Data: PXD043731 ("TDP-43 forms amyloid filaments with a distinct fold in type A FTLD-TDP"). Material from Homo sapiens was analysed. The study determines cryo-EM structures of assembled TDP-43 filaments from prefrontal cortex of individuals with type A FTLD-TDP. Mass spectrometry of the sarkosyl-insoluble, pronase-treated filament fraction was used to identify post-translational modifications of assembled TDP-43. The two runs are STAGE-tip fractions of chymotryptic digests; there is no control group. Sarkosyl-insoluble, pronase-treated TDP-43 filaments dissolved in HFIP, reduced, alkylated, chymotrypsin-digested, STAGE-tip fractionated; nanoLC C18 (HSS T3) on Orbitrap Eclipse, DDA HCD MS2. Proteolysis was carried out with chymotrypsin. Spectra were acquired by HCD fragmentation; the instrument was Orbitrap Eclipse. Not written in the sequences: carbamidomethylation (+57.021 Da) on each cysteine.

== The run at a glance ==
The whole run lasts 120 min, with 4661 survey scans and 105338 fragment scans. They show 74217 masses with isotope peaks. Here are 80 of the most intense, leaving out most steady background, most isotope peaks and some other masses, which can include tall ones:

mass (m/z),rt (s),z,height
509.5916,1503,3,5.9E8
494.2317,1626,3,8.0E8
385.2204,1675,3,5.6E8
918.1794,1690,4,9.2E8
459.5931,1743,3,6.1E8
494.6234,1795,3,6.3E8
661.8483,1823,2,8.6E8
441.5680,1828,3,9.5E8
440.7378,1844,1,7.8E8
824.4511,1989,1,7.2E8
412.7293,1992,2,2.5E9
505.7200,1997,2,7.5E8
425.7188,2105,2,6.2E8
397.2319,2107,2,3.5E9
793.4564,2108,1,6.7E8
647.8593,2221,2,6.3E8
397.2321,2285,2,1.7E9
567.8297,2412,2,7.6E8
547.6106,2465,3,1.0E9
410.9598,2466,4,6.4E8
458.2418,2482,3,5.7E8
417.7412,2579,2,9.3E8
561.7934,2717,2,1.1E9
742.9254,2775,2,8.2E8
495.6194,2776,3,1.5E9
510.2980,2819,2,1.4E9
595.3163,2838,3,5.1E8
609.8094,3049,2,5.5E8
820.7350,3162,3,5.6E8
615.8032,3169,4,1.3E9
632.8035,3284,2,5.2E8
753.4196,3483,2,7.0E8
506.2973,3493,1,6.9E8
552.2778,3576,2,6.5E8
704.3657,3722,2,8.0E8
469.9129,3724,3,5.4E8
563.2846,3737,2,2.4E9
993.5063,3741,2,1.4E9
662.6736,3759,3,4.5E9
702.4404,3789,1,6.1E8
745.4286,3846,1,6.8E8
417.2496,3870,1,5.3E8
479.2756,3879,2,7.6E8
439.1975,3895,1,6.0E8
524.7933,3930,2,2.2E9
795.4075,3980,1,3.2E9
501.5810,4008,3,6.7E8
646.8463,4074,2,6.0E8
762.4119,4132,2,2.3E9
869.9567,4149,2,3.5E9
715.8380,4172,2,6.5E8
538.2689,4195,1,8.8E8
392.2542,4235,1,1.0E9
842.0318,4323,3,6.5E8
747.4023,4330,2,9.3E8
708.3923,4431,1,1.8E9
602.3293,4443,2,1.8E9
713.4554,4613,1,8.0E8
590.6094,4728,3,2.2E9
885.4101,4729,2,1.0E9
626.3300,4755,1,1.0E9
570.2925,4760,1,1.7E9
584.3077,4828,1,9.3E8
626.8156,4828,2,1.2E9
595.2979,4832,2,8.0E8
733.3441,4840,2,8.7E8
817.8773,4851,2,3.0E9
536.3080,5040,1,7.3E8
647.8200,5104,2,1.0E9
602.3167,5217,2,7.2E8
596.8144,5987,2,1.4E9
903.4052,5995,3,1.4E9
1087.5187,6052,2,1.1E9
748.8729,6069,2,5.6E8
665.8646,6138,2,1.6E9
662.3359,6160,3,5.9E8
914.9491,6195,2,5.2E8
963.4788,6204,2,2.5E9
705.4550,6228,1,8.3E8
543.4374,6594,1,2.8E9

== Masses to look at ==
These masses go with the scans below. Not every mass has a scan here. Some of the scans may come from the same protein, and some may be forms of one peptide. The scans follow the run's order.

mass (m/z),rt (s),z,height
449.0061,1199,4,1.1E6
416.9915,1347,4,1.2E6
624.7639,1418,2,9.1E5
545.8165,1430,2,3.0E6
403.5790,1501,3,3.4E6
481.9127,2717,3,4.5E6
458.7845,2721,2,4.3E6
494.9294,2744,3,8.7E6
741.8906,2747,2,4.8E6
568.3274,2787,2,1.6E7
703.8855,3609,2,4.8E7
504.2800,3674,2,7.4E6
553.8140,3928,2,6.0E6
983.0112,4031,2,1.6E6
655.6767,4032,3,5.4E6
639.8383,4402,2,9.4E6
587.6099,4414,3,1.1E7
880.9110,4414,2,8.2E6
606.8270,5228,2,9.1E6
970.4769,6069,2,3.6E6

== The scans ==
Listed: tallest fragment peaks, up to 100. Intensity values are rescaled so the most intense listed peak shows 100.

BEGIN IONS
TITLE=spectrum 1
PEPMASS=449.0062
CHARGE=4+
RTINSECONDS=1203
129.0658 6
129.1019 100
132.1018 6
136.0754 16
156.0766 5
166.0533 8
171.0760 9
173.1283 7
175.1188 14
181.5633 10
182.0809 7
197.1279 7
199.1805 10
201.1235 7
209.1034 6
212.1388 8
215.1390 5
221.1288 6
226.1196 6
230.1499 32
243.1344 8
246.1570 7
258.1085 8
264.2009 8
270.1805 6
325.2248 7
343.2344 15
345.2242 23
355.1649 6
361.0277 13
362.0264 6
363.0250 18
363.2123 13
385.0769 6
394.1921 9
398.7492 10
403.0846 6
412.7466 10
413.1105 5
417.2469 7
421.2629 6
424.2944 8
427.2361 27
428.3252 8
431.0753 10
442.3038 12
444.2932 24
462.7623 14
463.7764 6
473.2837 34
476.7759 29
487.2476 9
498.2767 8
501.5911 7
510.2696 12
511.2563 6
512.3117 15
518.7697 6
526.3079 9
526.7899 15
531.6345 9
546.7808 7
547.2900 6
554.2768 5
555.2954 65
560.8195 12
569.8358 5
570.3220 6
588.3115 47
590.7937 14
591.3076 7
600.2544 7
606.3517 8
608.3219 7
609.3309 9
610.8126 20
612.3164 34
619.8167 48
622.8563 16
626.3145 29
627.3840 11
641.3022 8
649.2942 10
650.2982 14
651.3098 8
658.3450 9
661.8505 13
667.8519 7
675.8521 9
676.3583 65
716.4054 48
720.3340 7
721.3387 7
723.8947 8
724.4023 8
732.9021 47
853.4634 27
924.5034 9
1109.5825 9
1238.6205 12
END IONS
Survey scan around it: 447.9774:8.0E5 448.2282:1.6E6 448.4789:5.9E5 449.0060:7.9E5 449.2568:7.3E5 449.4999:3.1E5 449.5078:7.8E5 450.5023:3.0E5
Candidate sequences:
- VTKIIEGGAAHKDGRLQ | 99%
Source protein: Disks large homolog 4 (DLG4, P78352)
Peak labels:
ion	m/z
y4	473.2837
y5	588.3115
y6	716.4054
y7	853.4634
y7^2	427.2361
y8	924.5034
y9^2	498.2767
y10^2	526.7899
y11	1109.5825
y11^2	555.2954
y12	1238.6205
y12^2	619.8167
y13^2	676.3583
y14^2	732.9021
y15^3	531.6345
b2	201.1235
b4	442.3038
y1-H2O	129.0658
y2-NH3	243.1344
y11-NH3^2	546.7808
y12-H2O^2	610.8126
y13-NH3^2	667.8519
y14-H2O^2	723.8947
b4-H2O	424.2944
a2	173.1283
int TKI-H2O	325.2248
int TKI	343.2344
y14-H2O^2 13C	724.4023

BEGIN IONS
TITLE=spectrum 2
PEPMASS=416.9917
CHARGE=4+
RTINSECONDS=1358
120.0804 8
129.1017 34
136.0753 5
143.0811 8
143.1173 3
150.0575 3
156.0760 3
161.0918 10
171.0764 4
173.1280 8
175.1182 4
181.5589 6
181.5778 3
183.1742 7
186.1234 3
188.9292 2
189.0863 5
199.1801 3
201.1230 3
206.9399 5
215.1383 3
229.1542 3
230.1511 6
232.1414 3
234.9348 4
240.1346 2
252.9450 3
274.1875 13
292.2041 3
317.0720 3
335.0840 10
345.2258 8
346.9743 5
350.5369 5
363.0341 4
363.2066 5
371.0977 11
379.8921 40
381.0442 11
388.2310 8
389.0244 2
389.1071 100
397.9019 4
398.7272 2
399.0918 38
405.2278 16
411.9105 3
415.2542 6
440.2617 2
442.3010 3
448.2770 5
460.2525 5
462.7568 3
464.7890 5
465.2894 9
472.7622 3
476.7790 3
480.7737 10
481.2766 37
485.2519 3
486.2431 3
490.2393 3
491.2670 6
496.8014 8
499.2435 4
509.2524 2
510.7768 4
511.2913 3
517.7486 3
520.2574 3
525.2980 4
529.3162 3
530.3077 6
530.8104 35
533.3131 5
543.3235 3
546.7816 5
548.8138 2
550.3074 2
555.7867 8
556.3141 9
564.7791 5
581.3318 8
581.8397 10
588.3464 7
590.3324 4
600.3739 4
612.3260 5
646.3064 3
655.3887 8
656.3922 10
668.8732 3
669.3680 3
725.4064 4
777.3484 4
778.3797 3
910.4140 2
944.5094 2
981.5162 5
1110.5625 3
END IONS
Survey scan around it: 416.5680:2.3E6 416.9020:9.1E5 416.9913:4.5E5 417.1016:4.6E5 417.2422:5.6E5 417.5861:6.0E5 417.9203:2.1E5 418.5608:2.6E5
Relative to scan 1, the neutral mass is about 128.06 Da lighter. Recurring here: that scan's b2 and b4. Shifted by that mass, divided by the ion's charge: that scan's y4 to 345.2258 (y3 here), y5 to 460.2525 (y4 here), y6 to 588.3464 (y5 here), y7 to 725.4064 (y6 here), y7^2 to 363.2066 (y6^2 here).
Candidate sequences:
- VTKIIEGGAAHKDGRL | 90%
Source protein: Disks large homolog 4 (DLG4, P78352)
Peak labels:
ion	m/z
y3	345.2258
y4	460.2525
y5	588.3464
y6	725.4064
y6^2	363.2066
y7^2	398.7272
y9^2	462.7568
y10	981.5162
y10^2	491.2670
y11	1110.5625
y11^2	555.7867
y12^2	612.3260
y13^2	668.8732
b2	201.1230
b4	442.3010
y11-H2O^2	546.7816
b11-H2O^2	530.3077
a2	173.1280

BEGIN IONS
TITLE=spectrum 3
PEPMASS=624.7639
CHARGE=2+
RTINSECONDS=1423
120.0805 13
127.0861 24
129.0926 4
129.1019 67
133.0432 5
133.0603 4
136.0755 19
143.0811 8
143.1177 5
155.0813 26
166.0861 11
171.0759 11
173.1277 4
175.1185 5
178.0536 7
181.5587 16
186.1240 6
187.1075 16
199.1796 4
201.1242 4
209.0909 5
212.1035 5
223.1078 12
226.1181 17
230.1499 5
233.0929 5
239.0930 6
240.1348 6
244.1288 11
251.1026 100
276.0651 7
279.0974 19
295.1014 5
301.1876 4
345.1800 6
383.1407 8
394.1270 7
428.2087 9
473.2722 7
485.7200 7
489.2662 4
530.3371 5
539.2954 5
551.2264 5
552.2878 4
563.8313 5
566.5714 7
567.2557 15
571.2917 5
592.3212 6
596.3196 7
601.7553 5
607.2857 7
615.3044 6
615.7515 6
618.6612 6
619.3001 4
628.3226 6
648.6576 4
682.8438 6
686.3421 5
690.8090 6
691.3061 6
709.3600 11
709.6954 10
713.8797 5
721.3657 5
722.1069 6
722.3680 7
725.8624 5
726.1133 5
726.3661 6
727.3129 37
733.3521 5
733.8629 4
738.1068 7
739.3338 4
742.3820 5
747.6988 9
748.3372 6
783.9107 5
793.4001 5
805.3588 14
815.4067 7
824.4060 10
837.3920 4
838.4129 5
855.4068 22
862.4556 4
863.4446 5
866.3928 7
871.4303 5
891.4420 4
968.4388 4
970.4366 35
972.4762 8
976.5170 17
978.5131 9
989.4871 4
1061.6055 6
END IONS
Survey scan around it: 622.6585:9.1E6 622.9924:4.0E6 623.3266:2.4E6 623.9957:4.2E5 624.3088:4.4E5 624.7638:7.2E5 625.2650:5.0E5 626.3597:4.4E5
Candidate sequences:
- DYDKTKDCGF | 99%
Source protein: Disks large homolog 4 (DLG4, P78352)
Peak labels:
ion	m/z
y1	166.0861
y2	223.1078
y3	383.1407
y6	727.3129
y7	855.4068
y7^2	428.2087
y8	970.4366
y8^2	485.7200
y9^2	567.2557
b2	279.0974
b3	394.1270
b7	866.3928
y7-H2O	837.3920
b6-H2O	733.3521
a2	251.1026
int DKT	345.1800
int DKTK	473.2722
immonium F	120.0805
immonium C(cam)	133.0432
immonium Y	136.0755

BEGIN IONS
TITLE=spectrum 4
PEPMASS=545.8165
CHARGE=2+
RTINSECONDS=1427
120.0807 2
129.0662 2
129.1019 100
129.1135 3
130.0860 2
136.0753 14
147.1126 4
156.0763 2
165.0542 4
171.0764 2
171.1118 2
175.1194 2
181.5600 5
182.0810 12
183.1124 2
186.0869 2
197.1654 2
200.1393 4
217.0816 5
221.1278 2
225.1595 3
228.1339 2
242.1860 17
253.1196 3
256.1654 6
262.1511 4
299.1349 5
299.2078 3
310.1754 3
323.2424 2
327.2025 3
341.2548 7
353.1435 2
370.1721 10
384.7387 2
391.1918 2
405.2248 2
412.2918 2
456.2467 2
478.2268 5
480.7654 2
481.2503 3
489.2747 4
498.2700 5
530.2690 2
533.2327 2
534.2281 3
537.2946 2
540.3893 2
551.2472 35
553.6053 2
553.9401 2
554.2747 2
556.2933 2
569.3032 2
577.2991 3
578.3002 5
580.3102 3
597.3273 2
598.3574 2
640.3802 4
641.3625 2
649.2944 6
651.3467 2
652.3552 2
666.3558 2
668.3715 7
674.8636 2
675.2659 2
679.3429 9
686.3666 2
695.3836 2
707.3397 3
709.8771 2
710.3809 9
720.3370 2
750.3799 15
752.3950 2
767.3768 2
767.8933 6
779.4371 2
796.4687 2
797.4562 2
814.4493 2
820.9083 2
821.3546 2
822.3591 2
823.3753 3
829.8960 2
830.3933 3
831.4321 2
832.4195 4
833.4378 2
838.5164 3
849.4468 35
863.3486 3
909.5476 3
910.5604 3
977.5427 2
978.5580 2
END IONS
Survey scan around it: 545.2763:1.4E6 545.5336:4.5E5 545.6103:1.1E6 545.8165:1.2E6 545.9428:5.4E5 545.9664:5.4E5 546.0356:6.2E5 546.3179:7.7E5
Candidate sequences:
- LKVAKPSNAY | 99%
Source protein: Disks large homolog 4 (DLG4, P78352)
Peak labels:
ion	m/z
y1	182.0810
y2	253.1196
y5	551.2472
y6	679.3429
y7	750.3799
y8	849.4468
y9	977.5427
y9^2	489.2747
b2	242.1860
b3	341.2548
b4	412.2918
b5	540.3893
b8	838.5164
b9	909.5476
y5-H2O	533.2327
y8-H2O	831.4321
y8-NH3	832.4195
y9-NH3^2	480.7654
b2-NH3	225.1595
b3-H2O	323.2424
int PSN	299.1349
int KVA	299.2078
int PSNA	370.1721
immonium Y	136.0753

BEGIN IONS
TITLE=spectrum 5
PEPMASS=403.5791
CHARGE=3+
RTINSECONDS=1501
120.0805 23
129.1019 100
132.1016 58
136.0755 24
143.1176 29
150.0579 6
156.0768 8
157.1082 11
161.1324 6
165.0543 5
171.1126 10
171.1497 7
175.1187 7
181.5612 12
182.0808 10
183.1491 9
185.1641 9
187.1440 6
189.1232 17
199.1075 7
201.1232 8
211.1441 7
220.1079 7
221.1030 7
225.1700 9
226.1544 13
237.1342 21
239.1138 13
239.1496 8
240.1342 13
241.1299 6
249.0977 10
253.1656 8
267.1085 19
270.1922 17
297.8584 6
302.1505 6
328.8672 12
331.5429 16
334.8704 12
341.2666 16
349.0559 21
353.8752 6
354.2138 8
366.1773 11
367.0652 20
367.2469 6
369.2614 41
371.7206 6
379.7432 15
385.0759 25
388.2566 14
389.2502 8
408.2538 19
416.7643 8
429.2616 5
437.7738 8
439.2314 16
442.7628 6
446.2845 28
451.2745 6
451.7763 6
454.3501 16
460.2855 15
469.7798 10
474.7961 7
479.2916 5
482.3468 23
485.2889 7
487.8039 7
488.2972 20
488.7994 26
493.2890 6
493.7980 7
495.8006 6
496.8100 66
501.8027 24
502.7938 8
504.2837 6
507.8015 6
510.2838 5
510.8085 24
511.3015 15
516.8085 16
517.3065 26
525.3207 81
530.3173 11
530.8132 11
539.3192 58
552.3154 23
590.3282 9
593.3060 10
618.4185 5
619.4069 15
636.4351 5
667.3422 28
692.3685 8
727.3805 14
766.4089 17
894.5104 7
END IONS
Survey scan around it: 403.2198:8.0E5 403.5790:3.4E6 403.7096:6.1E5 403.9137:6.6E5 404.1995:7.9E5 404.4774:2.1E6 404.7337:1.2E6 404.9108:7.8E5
Candidate sequences:
- RIVIHRGSTGL | 99%
Source protein: Disks large homolog 4 (DLG4, P78352)
Peak labels:
ion	m/z
y1	132.1016
y2	189.1232
y6	590.3282
y7	727.3805
b2	270.1922
b3	369.2614
b4	482.3468
b5	619.4069
b6^2	388.2566
b7^2	416.7643
b8^2	460.2855
b9^2	510.8085
b10^2	539.3192
y2-H2O	171.1126
b2-NH3	253.1656
b6-NH3^2	379.7432
b7-NH3^2	408.2538
b8-H2O^2	451.2745
b8-NH3^2	451.7763
b9-H2O^2	501.8027
b10-H2O^2	530.3173
b10-NH3^2	530.8132
a3	341.2666
a4	454.3501

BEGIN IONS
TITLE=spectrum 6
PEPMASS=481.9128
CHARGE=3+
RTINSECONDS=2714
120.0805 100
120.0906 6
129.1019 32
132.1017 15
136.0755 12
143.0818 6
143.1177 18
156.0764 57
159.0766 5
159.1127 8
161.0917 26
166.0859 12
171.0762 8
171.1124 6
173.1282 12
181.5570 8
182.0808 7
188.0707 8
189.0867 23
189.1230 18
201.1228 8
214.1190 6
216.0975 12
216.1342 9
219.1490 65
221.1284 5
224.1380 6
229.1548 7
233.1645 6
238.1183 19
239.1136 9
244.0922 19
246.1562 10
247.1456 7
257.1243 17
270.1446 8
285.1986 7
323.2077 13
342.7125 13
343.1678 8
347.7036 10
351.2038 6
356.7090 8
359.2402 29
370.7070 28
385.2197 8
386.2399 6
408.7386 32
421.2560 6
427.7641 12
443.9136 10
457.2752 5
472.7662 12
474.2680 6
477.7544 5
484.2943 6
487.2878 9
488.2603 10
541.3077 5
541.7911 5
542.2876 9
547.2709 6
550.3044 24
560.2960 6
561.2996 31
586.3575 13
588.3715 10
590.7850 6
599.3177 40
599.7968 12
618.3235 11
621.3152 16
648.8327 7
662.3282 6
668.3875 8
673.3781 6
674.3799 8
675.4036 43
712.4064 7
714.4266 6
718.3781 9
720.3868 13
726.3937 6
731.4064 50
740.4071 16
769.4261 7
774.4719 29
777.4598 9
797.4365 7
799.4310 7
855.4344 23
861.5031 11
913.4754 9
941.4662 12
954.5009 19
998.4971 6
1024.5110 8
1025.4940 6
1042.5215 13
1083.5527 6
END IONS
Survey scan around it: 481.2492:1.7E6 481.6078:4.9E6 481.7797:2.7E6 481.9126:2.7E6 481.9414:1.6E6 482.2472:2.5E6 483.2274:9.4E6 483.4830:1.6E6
Candidate sequences:
- FVNEVDVREVTH | 99%
Source protein: Disks large homolog 4 (DLG4, P78352)
Peak labels:
ion	m/z
y1	156.0764
y2	257.1243
y6	740.4071
y6^2	370.7070
y7	855.4344
y8	954.5009
y8^2	477.7544
y9	1083.5527
y11^2	648.8327
b2	247.1456
y2-H2O	239.1136
y10-NH3^2	590.7850
a2	219.1490
int VRE	385.2197
immonium F	120.0805

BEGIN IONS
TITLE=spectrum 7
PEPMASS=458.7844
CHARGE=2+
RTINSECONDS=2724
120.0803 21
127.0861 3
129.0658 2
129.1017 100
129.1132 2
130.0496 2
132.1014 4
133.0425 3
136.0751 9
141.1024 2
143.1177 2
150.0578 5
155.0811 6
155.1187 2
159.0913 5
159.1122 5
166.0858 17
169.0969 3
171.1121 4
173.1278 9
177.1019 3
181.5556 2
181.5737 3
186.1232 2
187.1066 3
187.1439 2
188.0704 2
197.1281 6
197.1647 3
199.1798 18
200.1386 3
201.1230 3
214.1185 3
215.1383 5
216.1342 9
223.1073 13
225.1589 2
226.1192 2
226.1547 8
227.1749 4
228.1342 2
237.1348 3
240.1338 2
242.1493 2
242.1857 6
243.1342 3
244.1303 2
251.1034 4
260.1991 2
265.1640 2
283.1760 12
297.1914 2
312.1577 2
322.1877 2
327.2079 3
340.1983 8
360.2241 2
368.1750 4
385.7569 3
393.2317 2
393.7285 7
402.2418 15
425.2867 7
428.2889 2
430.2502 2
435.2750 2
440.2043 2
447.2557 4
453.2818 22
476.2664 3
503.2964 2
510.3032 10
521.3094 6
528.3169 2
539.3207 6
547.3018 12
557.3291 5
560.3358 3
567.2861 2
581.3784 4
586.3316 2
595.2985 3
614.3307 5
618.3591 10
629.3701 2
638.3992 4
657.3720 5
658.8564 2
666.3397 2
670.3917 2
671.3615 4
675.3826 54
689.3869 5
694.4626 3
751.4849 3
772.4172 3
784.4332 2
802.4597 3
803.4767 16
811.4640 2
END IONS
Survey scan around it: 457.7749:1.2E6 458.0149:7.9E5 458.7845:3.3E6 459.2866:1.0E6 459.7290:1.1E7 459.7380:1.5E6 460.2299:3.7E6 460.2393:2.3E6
Candidate sequences:
- IKGPKGLGF | 80%
- LKGPKGLGF | 15%
The sequence fits with Ile and with Leu.
Source protein: Disks large homolog 4 (DLG4, P78352) (or a close relative)
Peak labels for the first candidate:
ion	m/z
y1	166.0858
y2	223.1073
y5	521.3094
y6	618.3591
y7	675.3826
y8	803.4767
y8^2	402.2418
b2	242.1857
b6	581.3784
b7	694.4626
b8	751.4849
y8-NH3^2	393.7285
b2-NH3	225.1589
int GLG	228.1342
int KGP	283.1760
int GPKG	340.1983
int PKGLG	453.2818
immonium F	120.0803

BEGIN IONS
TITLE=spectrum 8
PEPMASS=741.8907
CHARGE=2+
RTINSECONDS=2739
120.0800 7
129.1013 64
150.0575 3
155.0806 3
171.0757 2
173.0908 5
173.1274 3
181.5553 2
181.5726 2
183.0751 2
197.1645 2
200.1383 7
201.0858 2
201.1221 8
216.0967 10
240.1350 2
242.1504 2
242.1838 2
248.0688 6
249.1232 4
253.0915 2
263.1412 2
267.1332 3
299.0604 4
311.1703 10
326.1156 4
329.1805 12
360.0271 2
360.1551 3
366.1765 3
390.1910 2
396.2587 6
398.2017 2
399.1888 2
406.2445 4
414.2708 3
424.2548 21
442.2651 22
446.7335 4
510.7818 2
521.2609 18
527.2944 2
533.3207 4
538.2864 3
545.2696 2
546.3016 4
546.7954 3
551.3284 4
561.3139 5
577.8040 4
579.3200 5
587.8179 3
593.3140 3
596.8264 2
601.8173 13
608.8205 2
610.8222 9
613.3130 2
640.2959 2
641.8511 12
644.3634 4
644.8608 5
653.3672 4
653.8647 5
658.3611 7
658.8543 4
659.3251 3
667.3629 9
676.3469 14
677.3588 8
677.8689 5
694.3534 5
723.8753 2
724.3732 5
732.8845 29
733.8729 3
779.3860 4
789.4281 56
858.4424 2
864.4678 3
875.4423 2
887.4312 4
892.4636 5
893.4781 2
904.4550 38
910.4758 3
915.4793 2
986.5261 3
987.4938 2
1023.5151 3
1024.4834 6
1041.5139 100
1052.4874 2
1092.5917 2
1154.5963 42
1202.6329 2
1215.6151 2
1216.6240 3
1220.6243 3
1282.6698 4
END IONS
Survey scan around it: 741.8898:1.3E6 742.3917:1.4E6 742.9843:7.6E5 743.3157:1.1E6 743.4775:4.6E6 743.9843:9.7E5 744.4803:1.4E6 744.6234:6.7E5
Candidate sequences:
- EAKIHDLREQLM | 99%
Source protein: Disks large homolog 4 (DLG4, P78352)
Peak labels:
ion	m/z
y1	150.0575
y2	263.1412
y5	676.3469
y6	789.4281
y7	904.4550
y8	1041.5139
y8^2	521.2609
y9	1154.5963
y9^2	577.8040
y10	1282.6698
y10^2	641.8511
y11^2	677.3588
b2	201.0858
b3	329.1805
b4	442.2651
b5	579.3200
b6	694.3534
b9	1092.5917
b9^2	546.7954
b10	1220.6243
b10^2	610.8222
b11^2	667.3629
y5-NH3	659.3251
y7-NH3	887.4312
y8-H2O	1023.5151
y8-NH3	1024.4834
b2-H2O	183.0751
b3-H2O	311.1703
b4-H2O	424.2548
b5-H2O	561.3139
b9-NH3^2	538.2864
b10-H2O	1202.6329
b10-H2O^2	601.8173
b11-H2O^2	658.3611
b11-NH3^2	658.8543
a2	173.0908
a4	414.2708
a5	551.3284
parent-H2O^2	732.8845
int AK	200.1383
int QL	242.1504
int KI	242.1838
int HD	253.0915
int IHD	366.1765
int LREQ	527.2944

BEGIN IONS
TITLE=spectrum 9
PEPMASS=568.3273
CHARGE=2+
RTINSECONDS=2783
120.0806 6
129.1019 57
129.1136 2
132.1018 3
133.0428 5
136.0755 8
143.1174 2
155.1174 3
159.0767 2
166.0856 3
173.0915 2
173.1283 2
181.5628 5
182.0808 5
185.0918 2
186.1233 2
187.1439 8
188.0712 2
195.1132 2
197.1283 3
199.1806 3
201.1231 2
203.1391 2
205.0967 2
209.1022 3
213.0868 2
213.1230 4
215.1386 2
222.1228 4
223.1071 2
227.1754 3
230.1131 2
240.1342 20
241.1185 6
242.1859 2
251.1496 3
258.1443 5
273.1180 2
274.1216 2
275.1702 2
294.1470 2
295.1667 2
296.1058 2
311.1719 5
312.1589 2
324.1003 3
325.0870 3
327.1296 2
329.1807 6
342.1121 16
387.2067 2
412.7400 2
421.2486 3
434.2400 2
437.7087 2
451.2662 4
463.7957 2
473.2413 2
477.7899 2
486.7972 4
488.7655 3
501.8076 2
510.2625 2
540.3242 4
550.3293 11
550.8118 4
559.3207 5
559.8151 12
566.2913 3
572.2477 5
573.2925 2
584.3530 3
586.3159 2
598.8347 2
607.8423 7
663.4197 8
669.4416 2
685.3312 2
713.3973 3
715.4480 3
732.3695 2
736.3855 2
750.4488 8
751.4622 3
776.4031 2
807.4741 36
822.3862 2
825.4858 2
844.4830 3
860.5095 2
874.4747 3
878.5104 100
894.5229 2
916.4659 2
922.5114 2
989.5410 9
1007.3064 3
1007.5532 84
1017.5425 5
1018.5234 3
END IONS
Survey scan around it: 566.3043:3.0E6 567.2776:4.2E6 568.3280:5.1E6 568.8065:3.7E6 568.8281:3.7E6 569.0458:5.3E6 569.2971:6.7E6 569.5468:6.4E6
Candidate sequences:
- KEAGSIVRLY | 99%
Source protein: Disks large homolog 4 (DLG4, P78352) (or a close relative)
Peak labels:
ion	m/z
y1	182.0808
y2	295.1667
y3	451.2662
y4	550.3293
y5	663.4197
y6	750.4488
y7	807.4741
y8	878.5104
y9	1007.5532
b2	258.1443
b3	329.1807
b5	473.2413
b6	586.3159
b8^2	421.2486
b9^2	477.7899
y3-NH3	434.2400
y9-H2O	989.5410
b2-H2O	240.1342
b2-NH3	241.1185
b3-H2O	311.1719
b3-NH3	312.1589
b8-NH3^2	412.7400
parent-H2O^2	559.3207
parent-NH3^2	559.8151
int SI-CO	173.1283
int SI	201.1231
immonium R	129.1136
immonium Y	136.0755

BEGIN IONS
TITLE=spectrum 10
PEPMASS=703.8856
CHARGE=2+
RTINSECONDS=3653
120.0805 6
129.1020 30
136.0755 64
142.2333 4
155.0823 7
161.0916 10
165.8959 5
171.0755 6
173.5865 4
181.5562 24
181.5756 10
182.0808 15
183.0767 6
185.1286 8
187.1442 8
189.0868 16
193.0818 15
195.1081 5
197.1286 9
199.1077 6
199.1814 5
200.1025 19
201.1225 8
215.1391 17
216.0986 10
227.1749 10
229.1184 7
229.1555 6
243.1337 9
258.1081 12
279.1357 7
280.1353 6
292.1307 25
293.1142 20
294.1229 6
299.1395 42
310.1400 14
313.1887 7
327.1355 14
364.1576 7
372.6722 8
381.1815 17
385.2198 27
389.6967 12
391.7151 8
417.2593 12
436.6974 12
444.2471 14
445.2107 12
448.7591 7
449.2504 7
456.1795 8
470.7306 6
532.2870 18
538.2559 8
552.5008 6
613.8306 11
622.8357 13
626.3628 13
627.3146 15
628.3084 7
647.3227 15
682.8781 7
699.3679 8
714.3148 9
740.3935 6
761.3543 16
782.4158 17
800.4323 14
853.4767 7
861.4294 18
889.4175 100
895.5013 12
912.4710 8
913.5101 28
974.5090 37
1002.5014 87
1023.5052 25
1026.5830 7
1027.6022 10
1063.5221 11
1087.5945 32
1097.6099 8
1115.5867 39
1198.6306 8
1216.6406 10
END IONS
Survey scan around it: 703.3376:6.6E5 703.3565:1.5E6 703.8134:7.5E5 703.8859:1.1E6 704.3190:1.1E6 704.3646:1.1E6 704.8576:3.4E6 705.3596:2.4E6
Candidate sequences:
- KNAGQTVTIIAQY | 99%
Source protein: Disks large homolog 4 (DLG4, P78352)
Peak labels:
ion	m/z
y1	182.0808
y2	310.1400
y3	381.1815
b7	699.3679
b8	800.4323
b9	913.5101
b10	1026.5830
b11	1097.6099
y2-H2O	292.1307
y2-NH3	293.1142
y3-NH3	364.1576
b8-H2O	782.4158
b8-H2O^2	391.7151
b9-H2O	895.5013
immonium Y	136.0755

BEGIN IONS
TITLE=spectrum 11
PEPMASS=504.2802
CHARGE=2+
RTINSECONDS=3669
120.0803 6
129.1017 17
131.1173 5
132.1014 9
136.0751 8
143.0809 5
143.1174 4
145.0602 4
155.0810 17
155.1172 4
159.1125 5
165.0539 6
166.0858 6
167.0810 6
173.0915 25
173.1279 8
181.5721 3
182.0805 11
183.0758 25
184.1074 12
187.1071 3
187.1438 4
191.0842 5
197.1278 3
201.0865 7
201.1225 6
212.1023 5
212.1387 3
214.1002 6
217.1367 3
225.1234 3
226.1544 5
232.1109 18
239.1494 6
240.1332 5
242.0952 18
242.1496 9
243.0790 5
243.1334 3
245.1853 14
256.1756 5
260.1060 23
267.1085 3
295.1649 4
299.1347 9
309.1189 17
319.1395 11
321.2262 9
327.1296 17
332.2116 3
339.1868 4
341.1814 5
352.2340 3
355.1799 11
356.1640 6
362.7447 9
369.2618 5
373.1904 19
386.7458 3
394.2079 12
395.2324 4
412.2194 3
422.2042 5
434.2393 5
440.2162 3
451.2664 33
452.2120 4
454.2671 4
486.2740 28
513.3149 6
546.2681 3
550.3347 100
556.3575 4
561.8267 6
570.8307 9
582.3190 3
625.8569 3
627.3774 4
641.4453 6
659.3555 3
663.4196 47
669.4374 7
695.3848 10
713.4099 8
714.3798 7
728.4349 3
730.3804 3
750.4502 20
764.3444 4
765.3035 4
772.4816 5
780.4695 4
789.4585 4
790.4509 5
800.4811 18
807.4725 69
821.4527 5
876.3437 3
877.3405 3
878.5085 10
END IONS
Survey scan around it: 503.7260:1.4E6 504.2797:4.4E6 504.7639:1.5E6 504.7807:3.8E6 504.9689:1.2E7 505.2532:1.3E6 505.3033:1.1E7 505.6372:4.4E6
Relative to scan 9, this peptide measures about 128.09 Da lighter. The peaks in common include scan 9's y1, y2, y3, y4, y5, y6, y7 and y8. Shifted by that mass: scan 9's b3 to 201.0865 (b2 here).
Candidate sequences:
- EAGSIVRLY | 99%
Source protein: Disks large homolog 4 (DLG4, P78352) (or a close relative)
Peak labels:
ion	m/z
y1	182.0805
y2	295.1649
y3	451.2664
y4	550.3347
y5	663.4196
y5^2	332.2116
y6	750.4502
y7	807.4725
y8	878.5085
b2	201.0865
y3-NH3	434.2393
y7-H2O	789.4585
y7-NH3	790.4509
y7-H2O^2	395.2324
b2-H2O	183.0758
b4-H2O	327.1296
b5-H2O	440.2162
b7-H2O	695.3848
a2	173.0915
int GS	145.0602
int SI-CO	173.1279
int SI	201.1225
int VR	256.1756
int IVR	369.2618
immonium Y	136.0751

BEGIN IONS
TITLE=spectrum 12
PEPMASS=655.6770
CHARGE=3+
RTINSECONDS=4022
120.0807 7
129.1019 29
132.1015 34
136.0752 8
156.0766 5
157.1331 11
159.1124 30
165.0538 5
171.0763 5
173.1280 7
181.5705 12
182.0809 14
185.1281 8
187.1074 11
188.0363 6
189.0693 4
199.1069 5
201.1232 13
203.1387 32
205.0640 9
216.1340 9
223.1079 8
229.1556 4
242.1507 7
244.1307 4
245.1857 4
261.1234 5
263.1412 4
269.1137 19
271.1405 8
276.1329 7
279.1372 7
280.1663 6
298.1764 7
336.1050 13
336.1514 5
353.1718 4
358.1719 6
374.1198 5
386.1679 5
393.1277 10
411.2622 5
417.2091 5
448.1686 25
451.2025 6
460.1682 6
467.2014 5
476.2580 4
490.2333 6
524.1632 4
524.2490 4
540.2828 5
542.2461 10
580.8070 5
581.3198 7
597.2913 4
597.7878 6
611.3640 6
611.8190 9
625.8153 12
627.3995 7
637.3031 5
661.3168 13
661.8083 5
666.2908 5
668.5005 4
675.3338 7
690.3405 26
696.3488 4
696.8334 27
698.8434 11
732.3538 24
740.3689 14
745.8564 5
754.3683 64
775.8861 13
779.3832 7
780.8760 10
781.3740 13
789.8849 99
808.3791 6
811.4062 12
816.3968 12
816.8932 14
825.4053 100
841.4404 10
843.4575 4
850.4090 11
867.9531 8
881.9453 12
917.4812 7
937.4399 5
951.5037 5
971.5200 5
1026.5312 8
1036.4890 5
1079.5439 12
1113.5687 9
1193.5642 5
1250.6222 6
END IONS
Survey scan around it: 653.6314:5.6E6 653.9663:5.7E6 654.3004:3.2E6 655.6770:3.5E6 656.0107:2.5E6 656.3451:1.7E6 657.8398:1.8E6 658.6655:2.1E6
Candidate sequences:
- SVNGVDLRNASHEQAAIAL | 99%
Source protein: Disks large homolog 4 (DLG4, P78352)
Peak labels:
ion	m/z
y1	132.1015
y2	203.1387
b2	187.1074
b4	358.1719
b10	1026.5312
b11	1113.5687
b12	1250.6222
b12^2	625.8153
b13^2	690.3405
b14^2	754.3683
b15^2	789.8849
b16^2	825.4053
b17^2	881.9453
y2-H2O	185.1281
b14-NH3^2	745.8564
b15-H2O^2	780.8760
b15-NH3^2	781.3740
b16-H2O^2	816.3968
b16-NH3^2	816.8932
a2	159.1124
int VNG	271.1405
int NGVD	386.1679

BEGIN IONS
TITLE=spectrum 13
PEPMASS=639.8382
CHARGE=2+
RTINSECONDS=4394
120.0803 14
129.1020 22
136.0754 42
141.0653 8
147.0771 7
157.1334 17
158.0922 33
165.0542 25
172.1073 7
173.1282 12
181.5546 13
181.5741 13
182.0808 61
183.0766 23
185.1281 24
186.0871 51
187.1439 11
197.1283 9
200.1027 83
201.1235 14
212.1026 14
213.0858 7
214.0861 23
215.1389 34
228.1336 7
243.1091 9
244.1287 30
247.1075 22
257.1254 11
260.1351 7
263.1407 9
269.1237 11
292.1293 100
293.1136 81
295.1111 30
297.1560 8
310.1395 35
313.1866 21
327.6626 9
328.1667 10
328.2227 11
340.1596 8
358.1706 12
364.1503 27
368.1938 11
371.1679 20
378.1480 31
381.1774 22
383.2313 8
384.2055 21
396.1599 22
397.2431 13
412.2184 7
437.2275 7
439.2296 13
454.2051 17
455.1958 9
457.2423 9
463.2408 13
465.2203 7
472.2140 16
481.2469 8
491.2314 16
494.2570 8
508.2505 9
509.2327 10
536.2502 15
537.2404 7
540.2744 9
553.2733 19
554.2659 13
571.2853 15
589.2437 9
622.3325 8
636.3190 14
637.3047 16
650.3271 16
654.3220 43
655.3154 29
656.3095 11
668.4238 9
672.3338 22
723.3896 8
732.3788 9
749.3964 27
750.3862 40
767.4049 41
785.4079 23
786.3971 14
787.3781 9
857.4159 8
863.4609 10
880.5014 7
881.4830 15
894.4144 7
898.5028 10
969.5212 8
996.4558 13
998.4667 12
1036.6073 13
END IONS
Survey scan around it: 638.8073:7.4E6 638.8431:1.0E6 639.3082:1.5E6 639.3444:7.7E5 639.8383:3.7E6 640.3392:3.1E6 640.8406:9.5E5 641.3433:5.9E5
Against scan 10, this peptide measures about 128.09 Da lighter. Recurring here: that scan's y1, y2 and y3. Moved by the same mass: that scan's b7 to 571.2853 (b6 here), b8 to 672.3338 (b7 here), b9 to 785.4079 (b8 here), b10 to 898.5028 (b9 here), b11 to 969.5212 (b10 here).
Candidate sequences:
- NAGQTVTIIAQY | 99%
Source protein: Disks large homolog 4 (DLG4, P78352)
Peak labels:
ion	m/z
y1	182.0808
y2	310.1395
y3	381.1774
y4	494.2570
b2	186.0871
b3	243.1091
b4	371.1679
b5	472.2140
b6	571.2853
b7	672.3338
b8	785.4079
b9	898.5028
b10	969.5212
y2-H2O	292.1293
y2-NH3	293.1136
y3-NH3	364.1503
b5-H2O	454.2051
b5-NH3	455.1958
b6-H2O	553.2733
b7-H2O	654.3220
b8-H2O	767.4049
b9-H2O	880.5014
b9-NH3	881.4830
a2	158.0922
int AGQ	257.1254
int IAQ	313.1866
int TII	328.2227
int AGQT	358.1706
immonium Y	136.0754

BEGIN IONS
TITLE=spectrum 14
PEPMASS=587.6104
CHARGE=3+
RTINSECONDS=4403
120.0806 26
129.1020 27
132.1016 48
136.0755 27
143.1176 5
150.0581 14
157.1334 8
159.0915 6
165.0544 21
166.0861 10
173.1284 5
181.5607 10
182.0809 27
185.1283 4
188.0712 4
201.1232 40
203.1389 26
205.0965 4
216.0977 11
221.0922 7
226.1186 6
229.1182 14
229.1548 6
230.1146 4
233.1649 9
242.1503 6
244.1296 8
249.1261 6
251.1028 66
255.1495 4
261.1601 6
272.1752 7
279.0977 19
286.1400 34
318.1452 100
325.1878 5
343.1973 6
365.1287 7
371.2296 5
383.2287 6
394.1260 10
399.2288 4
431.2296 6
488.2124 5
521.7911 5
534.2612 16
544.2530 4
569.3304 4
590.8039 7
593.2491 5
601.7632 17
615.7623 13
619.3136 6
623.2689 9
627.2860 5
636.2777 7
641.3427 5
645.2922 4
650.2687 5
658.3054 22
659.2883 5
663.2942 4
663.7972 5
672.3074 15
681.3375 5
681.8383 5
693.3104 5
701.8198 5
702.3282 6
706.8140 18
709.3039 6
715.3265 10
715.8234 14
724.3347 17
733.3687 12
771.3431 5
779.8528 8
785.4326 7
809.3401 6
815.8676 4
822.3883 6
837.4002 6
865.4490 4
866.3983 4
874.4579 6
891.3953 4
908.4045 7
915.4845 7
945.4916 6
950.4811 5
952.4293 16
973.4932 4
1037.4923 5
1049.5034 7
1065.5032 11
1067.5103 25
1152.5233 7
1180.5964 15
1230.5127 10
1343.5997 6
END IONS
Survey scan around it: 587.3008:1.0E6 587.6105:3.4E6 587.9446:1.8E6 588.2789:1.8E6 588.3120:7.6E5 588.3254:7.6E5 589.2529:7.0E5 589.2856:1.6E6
Relative to scan 3, this peptide measures about 512.30 Da heavier. Recurring here: that scan's b2, b3 and b7.
Candidate sequences:
- DYDKTKDCGFLSQAL | 99%
Source protein: Disks large homolog 4 (DLG4, P78352)
Peak labels:
ion	m/z
y1	132.1016
y2	203.1389
b2	279.0977
b3	394.1260
b5	623.2689
b7	866.3983
b10	1230.5127
b10^2	615.7623
b11	1343.5997
b11^2	672.3074
b12^2	715.8234
b13^2	779.8528
y2-H2O	185.1283
b11-H2O^2	663.2942
b11-NH3^2	663.7972
b12-H2O^2	706.8140
b13-NH3^2	771.3431
a2	251.1028
int CGF	365.1287
immonium F	120.0806
immonium Y	136.0755

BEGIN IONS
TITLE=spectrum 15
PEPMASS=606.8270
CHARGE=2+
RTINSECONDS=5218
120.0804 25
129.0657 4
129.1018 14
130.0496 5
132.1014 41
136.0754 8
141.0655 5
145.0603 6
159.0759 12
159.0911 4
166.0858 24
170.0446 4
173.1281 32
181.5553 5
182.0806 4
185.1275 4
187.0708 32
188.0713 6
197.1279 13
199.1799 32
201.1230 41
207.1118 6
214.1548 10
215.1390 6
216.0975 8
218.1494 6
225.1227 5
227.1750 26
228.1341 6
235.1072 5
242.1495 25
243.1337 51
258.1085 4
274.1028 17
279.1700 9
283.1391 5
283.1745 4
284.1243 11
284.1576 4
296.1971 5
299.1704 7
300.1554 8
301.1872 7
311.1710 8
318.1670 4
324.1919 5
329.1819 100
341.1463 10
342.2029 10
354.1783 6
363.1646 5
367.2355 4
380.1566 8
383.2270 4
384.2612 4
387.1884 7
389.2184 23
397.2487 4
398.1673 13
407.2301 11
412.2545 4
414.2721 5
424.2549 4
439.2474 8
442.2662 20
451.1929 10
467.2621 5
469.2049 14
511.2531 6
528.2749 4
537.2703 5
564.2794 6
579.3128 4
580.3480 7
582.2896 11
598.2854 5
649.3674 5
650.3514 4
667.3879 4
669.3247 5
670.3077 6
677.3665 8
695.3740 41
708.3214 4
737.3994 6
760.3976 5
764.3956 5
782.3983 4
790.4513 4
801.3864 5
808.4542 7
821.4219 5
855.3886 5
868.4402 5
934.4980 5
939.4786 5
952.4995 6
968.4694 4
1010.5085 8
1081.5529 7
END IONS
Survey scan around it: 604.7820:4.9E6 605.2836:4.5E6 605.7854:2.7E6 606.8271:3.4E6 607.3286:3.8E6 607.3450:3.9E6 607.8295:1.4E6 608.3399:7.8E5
Candidate sequences:
- ILAGGPADLSGEL | 99%
Source protein: Disks large homolog 4 (DLG4, P78352) (or a close relative)
Peak labels:
ion	m/z
y1	132.1014
y3	318.1670
y8	801.3864
b2	227.1750
b5	412.2545
b7	580.3480
b8	695.3740
b9	808.4542
b11	952.4995
b12	1081.5529
y2-H2O	243.1337
y3-H2O	300.1554
y4-H2O	387.1884
y11-H2O	968.4694
b8-H2O	677.3665
b9-H2O	790.4513
b11-H2O	934.4980
a2	199.1799
a5	384.2612
int LAG	242.1495
int SGE	274.1028
int AGGP	283.1391
int PAD	284.1243
int LAGG	299.1704
int GPAD	341.1463

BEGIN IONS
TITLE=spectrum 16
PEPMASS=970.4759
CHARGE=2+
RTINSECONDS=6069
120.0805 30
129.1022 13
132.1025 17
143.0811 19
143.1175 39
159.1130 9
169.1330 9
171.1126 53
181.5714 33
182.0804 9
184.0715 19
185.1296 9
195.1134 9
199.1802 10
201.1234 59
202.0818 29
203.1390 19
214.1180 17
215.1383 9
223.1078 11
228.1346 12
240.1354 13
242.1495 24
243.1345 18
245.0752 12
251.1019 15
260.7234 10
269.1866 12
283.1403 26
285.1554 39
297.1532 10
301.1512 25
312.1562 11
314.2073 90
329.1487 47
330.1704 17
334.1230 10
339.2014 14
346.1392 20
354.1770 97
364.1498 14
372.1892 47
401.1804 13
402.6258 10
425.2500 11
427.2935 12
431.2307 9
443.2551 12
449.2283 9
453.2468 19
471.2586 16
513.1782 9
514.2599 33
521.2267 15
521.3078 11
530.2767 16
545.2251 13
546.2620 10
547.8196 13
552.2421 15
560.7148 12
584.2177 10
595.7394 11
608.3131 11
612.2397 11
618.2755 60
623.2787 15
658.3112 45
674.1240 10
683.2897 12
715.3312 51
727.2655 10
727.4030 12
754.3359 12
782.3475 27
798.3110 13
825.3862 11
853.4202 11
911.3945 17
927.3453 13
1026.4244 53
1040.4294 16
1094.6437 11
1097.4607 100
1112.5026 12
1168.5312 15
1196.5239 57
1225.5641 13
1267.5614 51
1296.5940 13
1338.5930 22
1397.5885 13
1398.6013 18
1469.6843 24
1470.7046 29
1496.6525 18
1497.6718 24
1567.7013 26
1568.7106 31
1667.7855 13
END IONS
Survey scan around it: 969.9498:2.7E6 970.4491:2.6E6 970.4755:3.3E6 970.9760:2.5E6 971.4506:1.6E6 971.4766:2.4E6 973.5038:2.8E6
Candidate sequences:
- AVNSVGLEDVMHEDAVAAL | 90%
Source protein: Disks large homolog 4 (DLG4, P78352)
Peak labels:
ion	m/z
y1	132.1025
y2	203.1390
y14	1469.6843
b2	171.1126
b3	285.1554
b4	372.1892
b5	471.2586
b14	1496.6525
b15	1567.7013
y2-H2O	185.1296
b4-H2O	354.1770
b5-H2O	453.2468
b16-NH3^2	825.3862
a2	143.1175
b15 13C	1568.7106

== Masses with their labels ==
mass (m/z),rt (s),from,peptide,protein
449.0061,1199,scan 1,VTKIIEGGAAHKDGRLQ,DLG4
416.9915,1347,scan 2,VTKIIEGGAAHKDGRL,DLG4
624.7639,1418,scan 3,DYDKTKDCGF,DLG4
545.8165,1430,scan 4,LKVAKPSNAY,DLG4
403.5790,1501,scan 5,RIVIHRGSTGL,DLG4
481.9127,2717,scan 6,FVNEVDVREVTH,DLG4
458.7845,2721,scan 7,IKGPKGLGF (I or L uncertain),DLG4 (or a close relative)
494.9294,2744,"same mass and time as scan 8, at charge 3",EAKIHDLREQLM,DLG4
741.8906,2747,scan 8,EAKIHDLREQLM,DLG4
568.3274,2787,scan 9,KEAGSIVRLY,DLG4 (or a close relative)
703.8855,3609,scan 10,KNAGQTVTIIAQY,DLG4
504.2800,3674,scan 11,EAGSIVRLY,DLG4 (or a close relative)
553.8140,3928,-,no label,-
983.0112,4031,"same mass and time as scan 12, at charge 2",SVNGVDLRNASHEQAAIAL,DLG4
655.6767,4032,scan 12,SVNGVDLRNASHEQAAIAL,DLG4
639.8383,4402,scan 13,NAGQTVTIIAQY,DLG4
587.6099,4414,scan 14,DYDKTKDCGFLSQAL,DLG4
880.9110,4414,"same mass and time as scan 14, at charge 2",DYDKTKDCGFLSQAL,DLG4
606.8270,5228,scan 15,ILAGGPADLSGEL,DLG4 (or a close relative)
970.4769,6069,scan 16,AVNSVGLEDVMHEDAVAAL,DLG4

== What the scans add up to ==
- Scans 1, 2, 3, 4, 5, 6, 7, 8, 9, 10, 11, 12, 13, 14, 15 and 16: 16 peptides of Disks large homolog 4 (DLG4, P78352). These scans cover residues 119-130, 138-147, 164-172, 191-207, 214-232, 241-250, 313-323, 341-353, 361-392, 401-412 and 438-452 of its 724 residues. 4 of the peptides could also come from a close relative.